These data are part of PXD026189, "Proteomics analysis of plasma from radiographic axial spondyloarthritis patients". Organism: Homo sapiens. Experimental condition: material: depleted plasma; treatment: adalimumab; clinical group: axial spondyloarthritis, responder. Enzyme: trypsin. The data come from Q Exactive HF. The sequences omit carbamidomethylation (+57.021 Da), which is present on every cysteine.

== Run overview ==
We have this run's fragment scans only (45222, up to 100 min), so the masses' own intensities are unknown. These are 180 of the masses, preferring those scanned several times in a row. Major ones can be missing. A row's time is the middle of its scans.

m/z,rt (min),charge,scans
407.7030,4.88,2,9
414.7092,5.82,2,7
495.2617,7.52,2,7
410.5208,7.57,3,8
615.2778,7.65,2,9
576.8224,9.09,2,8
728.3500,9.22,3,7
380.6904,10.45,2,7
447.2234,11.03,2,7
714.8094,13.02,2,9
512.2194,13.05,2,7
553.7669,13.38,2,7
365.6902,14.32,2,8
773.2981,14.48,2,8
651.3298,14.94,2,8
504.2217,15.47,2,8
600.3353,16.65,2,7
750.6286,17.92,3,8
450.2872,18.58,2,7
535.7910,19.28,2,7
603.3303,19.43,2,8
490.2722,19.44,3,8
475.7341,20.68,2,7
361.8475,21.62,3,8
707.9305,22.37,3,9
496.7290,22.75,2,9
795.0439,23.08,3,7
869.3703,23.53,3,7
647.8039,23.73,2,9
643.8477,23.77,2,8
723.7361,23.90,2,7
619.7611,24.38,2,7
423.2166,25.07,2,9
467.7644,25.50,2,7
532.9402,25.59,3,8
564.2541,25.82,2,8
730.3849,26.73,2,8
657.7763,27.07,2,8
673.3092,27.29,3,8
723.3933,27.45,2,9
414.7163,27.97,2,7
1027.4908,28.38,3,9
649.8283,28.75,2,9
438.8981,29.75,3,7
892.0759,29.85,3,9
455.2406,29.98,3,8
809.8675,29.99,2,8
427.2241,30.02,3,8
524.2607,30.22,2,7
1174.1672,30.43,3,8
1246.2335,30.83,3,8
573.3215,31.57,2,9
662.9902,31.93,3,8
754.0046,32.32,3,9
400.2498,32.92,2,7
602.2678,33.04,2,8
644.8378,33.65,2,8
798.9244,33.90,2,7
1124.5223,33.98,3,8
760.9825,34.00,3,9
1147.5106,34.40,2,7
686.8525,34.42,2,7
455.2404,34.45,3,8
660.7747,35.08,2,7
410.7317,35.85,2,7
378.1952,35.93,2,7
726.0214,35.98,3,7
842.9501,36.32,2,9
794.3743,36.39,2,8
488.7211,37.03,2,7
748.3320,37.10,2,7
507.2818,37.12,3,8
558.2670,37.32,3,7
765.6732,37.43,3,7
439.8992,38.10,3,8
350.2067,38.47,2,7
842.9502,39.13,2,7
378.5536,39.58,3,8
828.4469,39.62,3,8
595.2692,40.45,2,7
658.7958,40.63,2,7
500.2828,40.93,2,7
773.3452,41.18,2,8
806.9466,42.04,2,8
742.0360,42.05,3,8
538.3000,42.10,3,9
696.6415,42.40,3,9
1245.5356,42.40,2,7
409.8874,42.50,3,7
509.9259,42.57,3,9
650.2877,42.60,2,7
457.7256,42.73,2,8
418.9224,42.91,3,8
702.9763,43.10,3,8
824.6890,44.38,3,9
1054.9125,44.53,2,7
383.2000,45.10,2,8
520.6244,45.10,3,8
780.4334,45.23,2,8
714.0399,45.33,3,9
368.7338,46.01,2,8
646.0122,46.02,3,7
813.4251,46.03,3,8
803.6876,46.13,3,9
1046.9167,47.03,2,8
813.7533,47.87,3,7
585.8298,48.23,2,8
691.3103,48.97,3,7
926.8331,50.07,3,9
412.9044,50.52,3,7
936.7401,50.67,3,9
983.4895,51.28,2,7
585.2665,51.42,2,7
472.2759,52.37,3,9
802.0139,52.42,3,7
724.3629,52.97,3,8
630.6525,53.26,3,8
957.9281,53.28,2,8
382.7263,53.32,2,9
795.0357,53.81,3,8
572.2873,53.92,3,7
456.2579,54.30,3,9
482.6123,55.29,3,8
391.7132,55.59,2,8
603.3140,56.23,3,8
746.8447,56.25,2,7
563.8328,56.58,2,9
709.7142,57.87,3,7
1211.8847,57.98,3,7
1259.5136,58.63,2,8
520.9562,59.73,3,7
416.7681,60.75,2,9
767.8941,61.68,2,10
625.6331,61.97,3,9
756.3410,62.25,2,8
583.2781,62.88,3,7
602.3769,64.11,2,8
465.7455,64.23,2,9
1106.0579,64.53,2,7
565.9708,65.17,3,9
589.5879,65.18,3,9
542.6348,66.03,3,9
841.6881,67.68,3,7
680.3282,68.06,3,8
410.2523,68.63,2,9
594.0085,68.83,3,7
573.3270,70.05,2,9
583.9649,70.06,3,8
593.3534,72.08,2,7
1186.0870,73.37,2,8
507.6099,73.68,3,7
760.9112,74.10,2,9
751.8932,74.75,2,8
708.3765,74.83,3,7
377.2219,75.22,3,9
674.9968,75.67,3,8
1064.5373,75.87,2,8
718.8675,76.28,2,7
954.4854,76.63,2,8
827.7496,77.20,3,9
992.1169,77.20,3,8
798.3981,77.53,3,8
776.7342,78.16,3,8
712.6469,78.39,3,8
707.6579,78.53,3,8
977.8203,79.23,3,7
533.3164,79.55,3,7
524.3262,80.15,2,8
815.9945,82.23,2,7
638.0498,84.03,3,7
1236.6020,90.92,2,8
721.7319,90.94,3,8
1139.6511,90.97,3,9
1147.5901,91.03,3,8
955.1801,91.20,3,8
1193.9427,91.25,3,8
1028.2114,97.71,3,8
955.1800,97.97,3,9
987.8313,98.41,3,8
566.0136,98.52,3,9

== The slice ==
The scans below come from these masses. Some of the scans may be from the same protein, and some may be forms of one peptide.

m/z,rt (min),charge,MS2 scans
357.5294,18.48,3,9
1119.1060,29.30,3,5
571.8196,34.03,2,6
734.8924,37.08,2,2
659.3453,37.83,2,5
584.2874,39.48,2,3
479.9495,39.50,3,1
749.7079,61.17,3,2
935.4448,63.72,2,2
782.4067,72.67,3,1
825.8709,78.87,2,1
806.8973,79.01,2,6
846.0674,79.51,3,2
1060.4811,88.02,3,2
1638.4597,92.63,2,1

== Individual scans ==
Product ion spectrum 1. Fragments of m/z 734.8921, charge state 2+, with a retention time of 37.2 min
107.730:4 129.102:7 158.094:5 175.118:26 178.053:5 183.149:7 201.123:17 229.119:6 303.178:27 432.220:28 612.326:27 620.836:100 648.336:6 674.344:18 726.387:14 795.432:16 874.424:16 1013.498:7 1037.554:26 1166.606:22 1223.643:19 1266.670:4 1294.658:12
Leading candidate: VEPLRAELQ(+0.98)EGAR
ID confidence: near certain, 98%
Identified fragments:
- 158.094: y1-NH3
- 175.118: y1
- 201.123: a2
- 229.119: b2
- 303.178: y3
- 432.220: y4
- 612.326: b11²⁺
- 620.836: y11²⁺
- 674.344: y6
- 726.387: precursor-NH3²⁺
- 795.432: b7
- 874.424: y8
- 1013.498: y9-NH3
- 1037.554: b9
- 1166.606: b10
- 1223.643: b11
- 1266.670: a12
- 1294.658: b12

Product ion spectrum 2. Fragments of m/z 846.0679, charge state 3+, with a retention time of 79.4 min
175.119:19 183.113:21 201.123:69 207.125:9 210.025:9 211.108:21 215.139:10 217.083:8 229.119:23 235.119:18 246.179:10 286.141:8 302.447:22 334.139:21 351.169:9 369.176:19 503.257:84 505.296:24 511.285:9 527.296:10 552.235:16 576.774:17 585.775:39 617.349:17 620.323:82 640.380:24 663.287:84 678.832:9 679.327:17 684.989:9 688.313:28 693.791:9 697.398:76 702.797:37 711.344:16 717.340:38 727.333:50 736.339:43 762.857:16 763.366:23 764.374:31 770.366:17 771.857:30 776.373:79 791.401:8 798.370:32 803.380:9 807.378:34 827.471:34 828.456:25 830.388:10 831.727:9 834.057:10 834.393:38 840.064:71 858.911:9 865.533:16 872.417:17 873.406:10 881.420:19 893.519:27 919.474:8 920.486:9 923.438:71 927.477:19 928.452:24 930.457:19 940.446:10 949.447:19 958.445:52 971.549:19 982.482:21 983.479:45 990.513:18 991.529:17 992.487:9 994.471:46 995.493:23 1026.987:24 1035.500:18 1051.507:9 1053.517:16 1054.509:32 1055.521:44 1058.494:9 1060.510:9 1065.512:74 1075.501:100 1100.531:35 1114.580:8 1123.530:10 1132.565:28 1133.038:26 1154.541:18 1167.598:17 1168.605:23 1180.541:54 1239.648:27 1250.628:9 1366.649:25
Leading candidate: EVGTPHGIILDSVDAAFICPGSSR and a potassium ion in place of a proton (+37.956 Da), position not fixed by the fragments
ID confidence: very likely, 90%
Identified fragments:
- 175.119: y1
- 201.123: a2
- 207.125: int(PH-CO)
- 211.108: b2-H2O
- 229.119: b2
- 235.119: int(PH)
- 286.141: b3
- 369.176: b4-H2O
- 503.257: y5
- 576.774: b11-H2O²⁺
- 585.775: b11²⁺
- 663.287: y6
- 678.832: b13²⁺
- 727.333: b14-H2O²⁺
- 736.339: b14²⁺
- 762.857: b15-H2O²⁺
- 771.857: b15²⁺
- 776.373: y7
- 791.401: b8
- 798.370: b16-H2O²⁺
- 807.378: b16²⁺
- 840.064: precursor-H2O³⁺
- 873.406: y16²⁺
- 923.438: y8
- 928.452: b18-H2O²⁺
- 949.447: y18-H2O²⁺
- 958.445: y18²⁺
- 994.471: y9
- 1026.987: y19²⁺
- 1065.512: y10
- 1075.501: y20²⁺
- 1154.541: y22²⁺
- 1180.541: y11
- 1366.649: y13

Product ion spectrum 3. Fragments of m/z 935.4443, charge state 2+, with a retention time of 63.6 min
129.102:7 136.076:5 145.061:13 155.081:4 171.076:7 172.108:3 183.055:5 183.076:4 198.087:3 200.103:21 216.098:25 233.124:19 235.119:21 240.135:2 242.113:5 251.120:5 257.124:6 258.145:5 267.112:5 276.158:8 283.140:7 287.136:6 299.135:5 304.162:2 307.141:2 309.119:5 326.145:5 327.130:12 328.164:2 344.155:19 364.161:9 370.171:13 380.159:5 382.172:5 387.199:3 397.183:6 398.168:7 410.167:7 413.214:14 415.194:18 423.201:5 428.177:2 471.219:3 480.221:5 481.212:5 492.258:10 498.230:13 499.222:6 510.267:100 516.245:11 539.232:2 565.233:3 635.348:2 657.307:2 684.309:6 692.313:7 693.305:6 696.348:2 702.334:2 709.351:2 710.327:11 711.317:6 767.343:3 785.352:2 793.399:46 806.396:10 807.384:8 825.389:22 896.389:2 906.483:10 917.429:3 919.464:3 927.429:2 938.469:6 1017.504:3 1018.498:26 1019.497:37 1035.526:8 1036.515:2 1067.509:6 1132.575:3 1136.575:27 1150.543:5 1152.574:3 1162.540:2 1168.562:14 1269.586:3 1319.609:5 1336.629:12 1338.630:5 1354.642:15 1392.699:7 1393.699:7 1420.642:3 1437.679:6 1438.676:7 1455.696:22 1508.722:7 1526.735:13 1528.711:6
Leading candidate: SGAQATWTELPW(+31.99)PHEK
ID confidence: long shot, 20%
Next best: SGAQATW(+31.99)TELPWPHEK, long shot, 15%
Identified fragments for the first candidate:
- 129.102: y1-H2O
- 145.061: b2
- 172.108: int(AQ-CO)
- 198.087: b3-H2O
- 200.103: int(AQ)
- 216.098: b3
- 235.119: int(PH)
- 257.124: int(GAQ)
- 258.145: y2-H2O
- 276.158: y2
- 326.145: b4-H2O
- 327.130: b4-NH3
- 328.164: int(GAQA)
- 344.155: b4
- 364.161: int(PHE)
- 387.199: a5
- 397.183: b5-H2O
- 398.168: b5-NH3
- 413.214: y3
- 415.194: b5
- 492.258: y4-H2O
- 498.230: b6-H2O
- 499.222: b6-NH3
- 510.267: y4
- 516.245: b6
- 684.309: b7-H2O
- 710.327: y5-H2O
- 711.317: y5-NH3
- 785.352: b8-H2O
- 807.384: y6-H2O
- 825.389: y6
- 938.469: y7
- 1067.509: y8
- 1150.543: y9-H2O
- 1168.562: y9
- 1336.629: y10-H2O
- 1354.642: y10
- 1437.679: y11-H2O
- 1438.676: y11-NH3
- 1455.696: y11
- 1508.722: y12-H2O
- 1526.735: y12

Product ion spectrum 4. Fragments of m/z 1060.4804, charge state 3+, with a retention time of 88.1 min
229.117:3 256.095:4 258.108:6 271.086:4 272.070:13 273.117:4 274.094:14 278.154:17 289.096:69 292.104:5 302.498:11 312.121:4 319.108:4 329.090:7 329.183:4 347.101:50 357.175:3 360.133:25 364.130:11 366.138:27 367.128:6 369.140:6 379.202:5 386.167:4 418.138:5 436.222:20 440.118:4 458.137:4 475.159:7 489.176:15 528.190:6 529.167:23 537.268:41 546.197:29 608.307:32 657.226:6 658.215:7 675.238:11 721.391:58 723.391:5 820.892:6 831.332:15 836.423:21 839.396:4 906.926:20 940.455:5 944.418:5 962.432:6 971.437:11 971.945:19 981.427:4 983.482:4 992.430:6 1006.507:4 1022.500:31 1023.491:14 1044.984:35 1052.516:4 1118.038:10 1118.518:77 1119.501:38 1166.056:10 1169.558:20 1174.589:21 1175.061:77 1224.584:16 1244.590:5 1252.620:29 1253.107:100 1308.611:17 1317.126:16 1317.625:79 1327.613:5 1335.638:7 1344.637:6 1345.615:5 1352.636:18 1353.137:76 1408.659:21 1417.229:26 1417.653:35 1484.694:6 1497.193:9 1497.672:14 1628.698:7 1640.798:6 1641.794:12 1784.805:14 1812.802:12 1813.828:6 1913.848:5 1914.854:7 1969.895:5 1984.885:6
Leading candidate: GECQAEGVLFFQ(+0.98)GDREWFWDLATGTMK
ID confidence: very likely, 95%
Identified fragments:
- 229.117: int(DL)
- 258.108: int(AEG)
- 278.154: y2
- 289.096: int(CQ)
- 319.108: a3
- 329.090: b3-H2O
- 347.101: b3
- 357.175: int(AEGV)
- 360.133: int(CQA)
- 379.202: y3
- 386.167: int(QAEG)
- 418.138: int(ECQ)
- 436.222: y4
- 458.137: b4-NH3
- 475.159: b4
- 489.176: int(ECQA)
- 528.190: b5-H2O
- 529.167: b5-NH3
- 537.268: y5
- 546.197: b5
- 608.307: y6
- 657.226: b6-H2O
- 658.215: b6-NH3
- 675.238: b6
- 721.391: y7
- 820.892: y13²⁺
- 831.332: b8
- 836.423: y8
- 906.926: y15²⁺
- 944.418: b9
- 962.432: y16-H2O²⁺
- 971.437: y16²⁺
- 971.945: y16²⁺ 13C
- 1022.500: y9
- 1044.984: y17²⁺
- 1118.518: y18²⁺
- 1166.056: y19-H2O²⁺
- 1169.558: y10
- 1175.061: y19²⁺
- 1224.584: y20²⁺
- 1244.590: y21-NH3²⁺
- 1253.107: y21²⁺
- 1308.611: y22-H2O²⁺
- 1317.625: y22²⁺
- 1344.637: y23-NH3²⁺
- 1353.137: y23²⁺
- 1408.659: y24-NH3²⁺
- 1484.694: y12
- 1497.193: y25²⁺
- 1640.798: y13

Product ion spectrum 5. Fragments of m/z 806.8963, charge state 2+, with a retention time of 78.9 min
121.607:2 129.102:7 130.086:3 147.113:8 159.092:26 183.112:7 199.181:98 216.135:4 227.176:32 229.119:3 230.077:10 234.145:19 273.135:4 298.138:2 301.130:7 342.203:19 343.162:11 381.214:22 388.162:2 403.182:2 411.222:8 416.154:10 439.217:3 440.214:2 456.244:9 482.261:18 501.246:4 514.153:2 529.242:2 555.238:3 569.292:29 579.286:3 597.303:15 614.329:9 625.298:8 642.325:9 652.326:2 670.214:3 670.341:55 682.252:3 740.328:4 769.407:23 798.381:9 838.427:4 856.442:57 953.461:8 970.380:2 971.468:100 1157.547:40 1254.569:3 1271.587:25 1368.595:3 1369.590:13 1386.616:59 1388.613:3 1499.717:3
Leading candidate: LLDNWDSVTSTFSK
ID confidence: near certain, 99%
Identified fragments:
- 129.102: y1-H2O
- 130.086: y1-NH3
- 147.113: y1
- 159.092: Imm-W
- 199.181: a2
- 216.135: y2-H2O
- 227.176: b2
- 229.119: int(LD)
- 230.077: int(DN)
- 234.145: y2
- 273.135: int(NW-CO)
- 301.130: int(NW)
- 342.203: b3
- 343.162: int(LDN)
- 381.214: y3
- 403.182: int(DSVT)
- 416.154: int(DNW)
- 439.217: b4-NH3
- 456.244: b4
- 482.261: y4
- 529.242: int(LDNW)
- 569.292: y5
- 614.329: a5
- 625.298: b5-NH3
- 642.325: b5
- 652.326: y6-H2O
- 670.341: y6
- 740.328: b6-NH3
- 769.407: y7
- 798.381: precursor-NH3²⁺
- 838.427: y8-H2O
- 856.442: y8
- 953.461: y9-H2O
- 971.468: y9
- 1157.547: y10
- 1254.569: y11-NH3
- 1271.587: y11
- 1368.595: y12-H2O
- 1369.590: y12-NH3
- 1386.616: y12

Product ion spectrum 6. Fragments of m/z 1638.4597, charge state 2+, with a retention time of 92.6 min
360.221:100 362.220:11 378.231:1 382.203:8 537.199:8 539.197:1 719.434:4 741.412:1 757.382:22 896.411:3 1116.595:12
Leading candidate: no confident match

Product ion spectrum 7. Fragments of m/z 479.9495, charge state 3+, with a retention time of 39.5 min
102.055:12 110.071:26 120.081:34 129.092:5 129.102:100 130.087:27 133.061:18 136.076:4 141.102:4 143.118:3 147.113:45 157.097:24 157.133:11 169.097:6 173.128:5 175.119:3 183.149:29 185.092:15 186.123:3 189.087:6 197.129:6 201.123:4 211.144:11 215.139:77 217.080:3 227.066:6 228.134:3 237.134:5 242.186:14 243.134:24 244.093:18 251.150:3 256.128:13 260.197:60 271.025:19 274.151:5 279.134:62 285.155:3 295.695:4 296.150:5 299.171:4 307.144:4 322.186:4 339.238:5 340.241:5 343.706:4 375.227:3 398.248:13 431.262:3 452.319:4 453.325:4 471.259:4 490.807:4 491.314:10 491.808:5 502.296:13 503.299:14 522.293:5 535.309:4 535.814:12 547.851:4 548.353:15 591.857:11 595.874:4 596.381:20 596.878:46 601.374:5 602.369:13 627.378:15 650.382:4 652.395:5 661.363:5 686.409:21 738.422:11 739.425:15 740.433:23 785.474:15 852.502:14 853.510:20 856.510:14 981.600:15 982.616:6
Leading candidate: SPAINVAVHVFRK
ID confidence: near certain, 99%
Identified fragments:
- 110.071: Imm-H
- 120.081: Imm-F
- 129.102: y1-H2O
- 130.087: y1-NH3
- 147.113: y1
- 157.097: a2
- 185.092: b2
- 228.134: a3
- 256.128: b3
- 285.155: int(NVA)
- 299.171: int(AIN)
- 343.706: y5²⁺
- 535.309: y9²⁺
- 591.857: y10²⁺
- 627.378: y11²⁺
- 686.409: y5
- 785.474: y6
- 856.510: y7

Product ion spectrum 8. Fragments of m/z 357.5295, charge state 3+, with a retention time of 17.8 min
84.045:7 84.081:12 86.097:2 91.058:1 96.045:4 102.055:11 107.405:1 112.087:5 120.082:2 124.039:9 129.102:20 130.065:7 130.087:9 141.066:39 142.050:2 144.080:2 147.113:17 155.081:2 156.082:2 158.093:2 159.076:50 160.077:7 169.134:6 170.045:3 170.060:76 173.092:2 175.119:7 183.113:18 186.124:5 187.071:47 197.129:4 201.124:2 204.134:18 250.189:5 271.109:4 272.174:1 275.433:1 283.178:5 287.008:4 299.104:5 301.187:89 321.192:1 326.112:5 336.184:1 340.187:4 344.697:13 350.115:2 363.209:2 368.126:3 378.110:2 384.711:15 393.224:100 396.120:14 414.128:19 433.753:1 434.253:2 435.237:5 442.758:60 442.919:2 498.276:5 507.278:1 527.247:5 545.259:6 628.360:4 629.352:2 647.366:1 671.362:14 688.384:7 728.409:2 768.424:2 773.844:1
Leading candidate: GEVPPRYPR
ID confidence: near certain, 99%
Identified fragments:
- 84.045: Imm-E-H2O
- 102.055: Imm-E
- 112.087: Imm-R-NH3
- 158.093: y1-NH3
- 159.076: a2
- 169.134: int(VP-CO)
- 175.119: y1
- 187.071: b2
- 197.129: int(VP)
- 272.174: y2
- 336.184: y5-NH3²⁺
- 344.697: y5²⁺
- 384.711: y6-NH3²⁺
- 393.224: y6²⁺
- 434.253: y7-NH3²⁺
- 435.237: y3
- 442.758: y7²⁺
- 498.276: y8-H2O²⁺
- 507.278: y8²⁺
- 671.362: y5-NH3
- 688.384: y5
- 768.424: y6-NH3

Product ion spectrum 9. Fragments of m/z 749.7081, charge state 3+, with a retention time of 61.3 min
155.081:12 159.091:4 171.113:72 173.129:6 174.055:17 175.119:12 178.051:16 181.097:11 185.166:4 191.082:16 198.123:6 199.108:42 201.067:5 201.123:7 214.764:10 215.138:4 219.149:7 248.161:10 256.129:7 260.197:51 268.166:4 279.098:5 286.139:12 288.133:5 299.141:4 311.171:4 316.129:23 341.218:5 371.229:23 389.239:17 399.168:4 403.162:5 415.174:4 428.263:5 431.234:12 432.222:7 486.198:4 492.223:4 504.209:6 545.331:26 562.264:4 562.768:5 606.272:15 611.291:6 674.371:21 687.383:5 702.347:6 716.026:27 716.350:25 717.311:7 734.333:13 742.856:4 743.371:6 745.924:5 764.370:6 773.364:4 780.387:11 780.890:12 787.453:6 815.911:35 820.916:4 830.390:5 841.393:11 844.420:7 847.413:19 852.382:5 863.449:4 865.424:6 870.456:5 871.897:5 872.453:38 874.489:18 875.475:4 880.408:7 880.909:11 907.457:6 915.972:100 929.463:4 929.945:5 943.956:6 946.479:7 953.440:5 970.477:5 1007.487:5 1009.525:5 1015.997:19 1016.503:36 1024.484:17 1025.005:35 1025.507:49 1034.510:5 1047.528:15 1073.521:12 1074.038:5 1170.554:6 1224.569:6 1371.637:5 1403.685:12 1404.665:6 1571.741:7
Leading candidate: none found

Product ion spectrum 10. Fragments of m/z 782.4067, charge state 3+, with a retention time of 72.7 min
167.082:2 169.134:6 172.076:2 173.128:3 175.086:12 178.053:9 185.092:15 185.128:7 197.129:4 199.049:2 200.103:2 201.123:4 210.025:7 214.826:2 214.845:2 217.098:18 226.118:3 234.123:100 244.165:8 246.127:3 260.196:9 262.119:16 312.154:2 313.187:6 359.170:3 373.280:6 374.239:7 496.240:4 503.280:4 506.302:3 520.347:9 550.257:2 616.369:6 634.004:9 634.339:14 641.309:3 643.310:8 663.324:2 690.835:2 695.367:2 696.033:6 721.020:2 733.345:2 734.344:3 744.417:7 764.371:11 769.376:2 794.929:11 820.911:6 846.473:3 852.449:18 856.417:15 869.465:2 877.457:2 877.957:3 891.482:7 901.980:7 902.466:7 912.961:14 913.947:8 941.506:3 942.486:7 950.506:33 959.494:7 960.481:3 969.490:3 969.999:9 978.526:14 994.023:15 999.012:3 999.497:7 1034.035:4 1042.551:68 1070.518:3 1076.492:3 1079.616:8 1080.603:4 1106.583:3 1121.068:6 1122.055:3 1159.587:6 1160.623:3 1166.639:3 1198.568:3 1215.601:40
Leading candidate: NFPSPVDAAFRQGHN(+0.98)SVFLIK
ID confidence: toss-up, 45%
Next best: NFPSPVDAAFRQ(+0.98)GHNSVFLIK, long shot, 35%
Identified fragments for the first candidate:
- 167.082: int(PS-H2O)
- 169.134: int(PV-CO)
- 185.092: int(PS)
- 197.129: int(PV)
- 234.123: a2
- 260.196: y2
- 262.119: b2
- 312.154: int(PVD)
- 359.170: b3
- 373.280: y3
- 496.240: int(PSPVD)
- 520.347: y4
- 695.367: y19³⁺
- 794.929: y14²⁺
- 852.449: y15²⁺
- 901.980: y16²⁺
- 941.506: y8-NH3
- 950.506: y17²⁺
- 994.023: y18²⁺
- 1034.035: y19-NH3²⁺
- 1042.551: y19²⁺

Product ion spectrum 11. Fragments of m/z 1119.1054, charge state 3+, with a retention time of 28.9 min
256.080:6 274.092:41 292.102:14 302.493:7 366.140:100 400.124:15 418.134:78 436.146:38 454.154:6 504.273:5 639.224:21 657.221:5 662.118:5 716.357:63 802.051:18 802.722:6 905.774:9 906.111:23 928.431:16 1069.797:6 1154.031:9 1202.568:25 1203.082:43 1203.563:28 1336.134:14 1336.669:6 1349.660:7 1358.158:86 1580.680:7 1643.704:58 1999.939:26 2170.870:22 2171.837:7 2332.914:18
Leading candidate: unknown

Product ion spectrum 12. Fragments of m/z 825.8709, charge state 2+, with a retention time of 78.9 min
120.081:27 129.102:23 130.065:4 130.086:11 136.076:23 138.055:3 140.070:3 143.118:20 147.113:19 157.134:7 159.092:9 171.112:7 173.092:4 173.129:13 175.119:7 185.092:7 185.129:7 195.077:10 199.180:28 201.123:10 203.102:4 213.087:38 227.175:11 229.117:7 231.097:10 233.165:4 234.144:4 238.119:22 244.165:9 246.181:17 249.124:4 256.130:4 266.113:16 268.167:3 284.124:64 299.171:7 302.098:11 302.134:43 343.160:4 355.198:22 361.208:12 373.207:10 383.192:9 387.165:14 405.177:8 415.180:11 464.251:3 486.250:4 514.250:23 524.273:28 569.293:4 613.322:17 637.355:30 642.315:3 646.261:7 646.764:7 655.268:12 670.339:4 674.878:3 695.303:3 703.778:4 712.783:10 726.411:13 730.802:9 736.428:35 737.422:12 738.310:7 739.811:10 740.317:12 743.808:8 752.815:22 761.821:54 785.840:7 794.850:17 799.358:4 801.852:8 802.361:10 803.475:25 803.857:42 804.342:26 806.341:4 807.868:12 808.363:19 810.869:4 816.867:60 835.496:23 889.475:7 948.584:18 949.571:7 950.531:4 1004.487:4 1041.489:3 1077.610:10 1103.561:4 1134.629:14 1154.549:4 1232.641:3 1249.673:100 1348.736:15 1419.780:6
Leading candidate: LLDNWDSVTSTFSK plus a calcium ion in place of two protons (+37.947 Da), site not determined
ID confidence: toss-up, 45%
Identified fragments:
- 120.081: Imm-F
- 129.102: y1-H2O
- 130.086: y1-NH3
- 147.113: y1
- 159.092: Imm-W
- 199.180: a2
- 227.175: b2
- 234.144: y2
- 464.251: y4-H2O
- 569.293: y5
- 642.315: b5
- 646.261: y11-H2O²⁺
- 646.764: y11-NH3²⁺
- 655.268: y11²⁺
- 670.339: y6
- 703.778: y12-H2O²⁺
- 712.783: y12²⁺
- 816.867: precursor-H2O²⁺

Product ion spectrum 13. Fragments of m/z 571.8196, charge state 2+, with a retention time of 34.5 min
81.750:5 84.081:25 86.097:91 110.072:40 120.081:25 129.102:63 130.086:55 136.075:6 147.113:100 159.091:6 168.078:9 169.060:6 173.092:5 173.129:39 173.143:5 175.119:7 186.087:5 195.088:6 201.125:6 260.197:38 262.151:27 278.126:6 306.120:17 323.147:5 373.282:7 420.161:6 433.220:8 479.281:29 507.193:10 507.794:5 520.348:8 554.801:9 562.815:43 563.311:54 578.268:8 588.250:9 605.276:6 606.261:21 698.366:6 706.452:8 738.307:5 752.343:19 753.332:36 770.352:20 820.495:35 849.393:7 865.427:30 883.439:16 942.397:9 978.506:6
Leading candidate: QGHNSVFLIK
ID confidence: near certain, 99%
Identified fragments:
- 84.081: Imm-K-NH3
- 86.097: Imm-L/I
- 110.072: Imm-H
- 120.081: Imm-F
- 129.102: y1-H2O
- 130.086: y1-NH3
- 147.113: y1
- 168.078: b2-H2O
- 169.060: b2-NH3
- 186.087: b2
- 195.088: int(GH)
- 260.197: y2
- 306.120: b3-NH3
- 323.147: b3
- 373.282: y3
- 420.161: b4-NH3
- 433.220: b8-H2O²⁺
- 479.281: y8²⁺
- 507.193: b5-NH3
- 507.794: y9²⁺
- 520.348: y4
- 562.815: precursor-H2O²⁺
- 563.311: precursor-NH3²⁺
- 605.276: b6-H2O
- 606.261: b6-NH3
- 706.452: y6
- 752.343: b7-H2O
- 753.332: b7-NH3
- 770.352: b7
- 820.495: y7
- 865.427: b8-H2O
- 883.439: b8
- 978.506: b9-H2O

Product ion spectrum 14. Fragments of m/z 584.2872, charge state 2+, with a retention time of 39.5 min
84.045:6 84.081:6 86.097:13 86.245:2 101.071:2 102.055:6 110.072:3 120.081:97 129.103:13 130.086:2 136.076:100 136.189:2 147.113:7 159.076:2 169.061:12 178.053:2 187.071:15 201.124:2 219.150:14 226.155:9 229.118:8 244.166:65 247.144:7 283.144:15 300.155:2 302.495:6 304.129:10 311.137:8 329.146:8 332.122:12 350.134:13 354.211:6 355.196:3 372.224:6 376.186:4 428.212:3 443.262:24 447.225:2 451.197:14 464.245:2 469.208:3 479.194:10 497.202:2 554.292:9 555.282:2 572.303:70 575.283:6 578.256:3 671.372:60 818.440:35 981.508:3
Leading candidate: Q(+0.98)GYFVEAQPK
ID confidence: near certain, 99%
Identified fragments:
- 84.045: Imm-E-H2O
- 84.081: Imm-K-NH3
- 101.071: Imm-Q
- 102.055: a1
- 120.081: Imm-F
- 129.103: y1-H2O
- 130.086: y1-NH3
- 136.076: Imm-Y
- 147.113: y1
- 159.076: a2
- 169.061: b2-H2O
- 187.071: b2
- 201.124: int(VE-CO)
- 219.150: int(FV-CO)
- 226.155: y2-H2O
- 229.118: int(VE)
- 244.166: y2
- 247.144: int(FV)
- 283.144: int(YF-CO)
- 300.155: int(VEA)
- 311.137: int(YF)
- 329.146: int(EAQ)
- 332.122: b3-H2O
- 350.134: b3
- 354.211: y3-H2O
- 355.196: y3-NH3
- 372.224: y3
- 376.186: int(FVE)
- 428.212: int(VEAQ)
- 443.262: y4
- 447.225: int(FVEA)
- 469.208: a4
- 479.194: b4-H2O
- 497.202: b4
- 554.292: y5-H2O
- 555.282: y5-NH3
- 572.303: y5
- 575.283: precursor-H2O²⁺
- 578.256: b5-H2O
- 671.372: y6
- 818.440: y7
- 981.508: y8

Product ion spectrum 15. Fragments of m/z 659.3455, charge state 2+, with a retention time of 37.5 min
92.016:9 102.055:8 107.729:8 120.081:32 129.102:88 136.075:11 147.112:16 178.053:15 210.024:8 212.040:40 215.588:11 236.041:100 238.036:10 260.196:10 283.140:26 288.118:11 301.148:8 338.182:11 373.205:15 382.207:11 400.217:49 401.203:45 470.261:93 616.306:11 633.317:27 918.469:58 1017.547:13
Leading candidate: GDKVWVYPPEK
ID confidence: near certain, 99%
Identified fragments:
- 102.055: Imm-E
- 129.102: y1-H2O
- 136.075: Imm-Y
- 147.112: y1
- 283.140: b3-H2O
- 301.148: b3
- 373.205: y3
- 382.207: b4-H2O
- 400.217: b4
- 470.261: y4
- 616.306: y5-NH3
- 633.317: y5
- 918.469: y7
- 1017.547: y8

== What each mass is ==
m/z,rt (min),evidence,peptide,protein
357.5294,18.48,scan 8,GEVPPRYPR,HPX
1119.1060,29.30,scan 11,unassigned,-
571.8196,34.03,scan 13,QGHNSVFLIK,HPX
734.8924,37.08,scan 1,VEPLRAELQ(+0.98)EGAR,APOA1
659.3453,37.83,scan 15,GDKVWVYPPEK,HPX
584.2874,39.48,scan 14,Q(+0.98)GYFVEAQPK,APCS
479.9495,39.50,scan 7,SPAINVAVHVFRK,TTR
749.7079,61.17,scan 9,unassigned,-
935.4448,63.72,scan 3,SGAQATWTELPW(+31.99)PHEK (only a guess),"HPX, if the peptide is right"
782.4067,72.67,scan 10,NFPSPVDAAFRQGHN(+0.98)SVFLIK (only a guess),"HPX, if the peptide is right"
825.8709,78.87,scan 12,"LLDNWDSVTSTFSK plus a calcium ion in place of two protons (+37.947 Da), site not determined (only a guess)","APOA1, if the peptide is right"
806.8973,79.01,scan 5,LLDNWDSVTSTFSK,APOA1
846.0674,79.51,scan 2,EVGTPHGIILDSVDAAFICPGSSR with a potassium ion in place of a proton (+37.956 Da) (unlocalised),HPX
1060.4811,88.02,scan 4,GECQAEGVLFFQ(+0.98)GDREWFWDLATGTMK,HPX
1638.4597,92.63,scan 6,unassigned,-

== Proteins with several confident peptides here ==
- Scans 1 and 5: 2 peptides of Apolipoprotein A-I (APOA1, P02647). These scans cover residues 70-83 and 143-155 of its 267 residues. Scan 12 may belong here too.
- Scans 2, 4, 8, 13 and 15: 5 peptides of Hemopexin (HPX, P02790). These scans cover residues 103-123, 152-178, 214-222 and 348-371 of its 462 residues. Scans 3 and 10 may belong here too.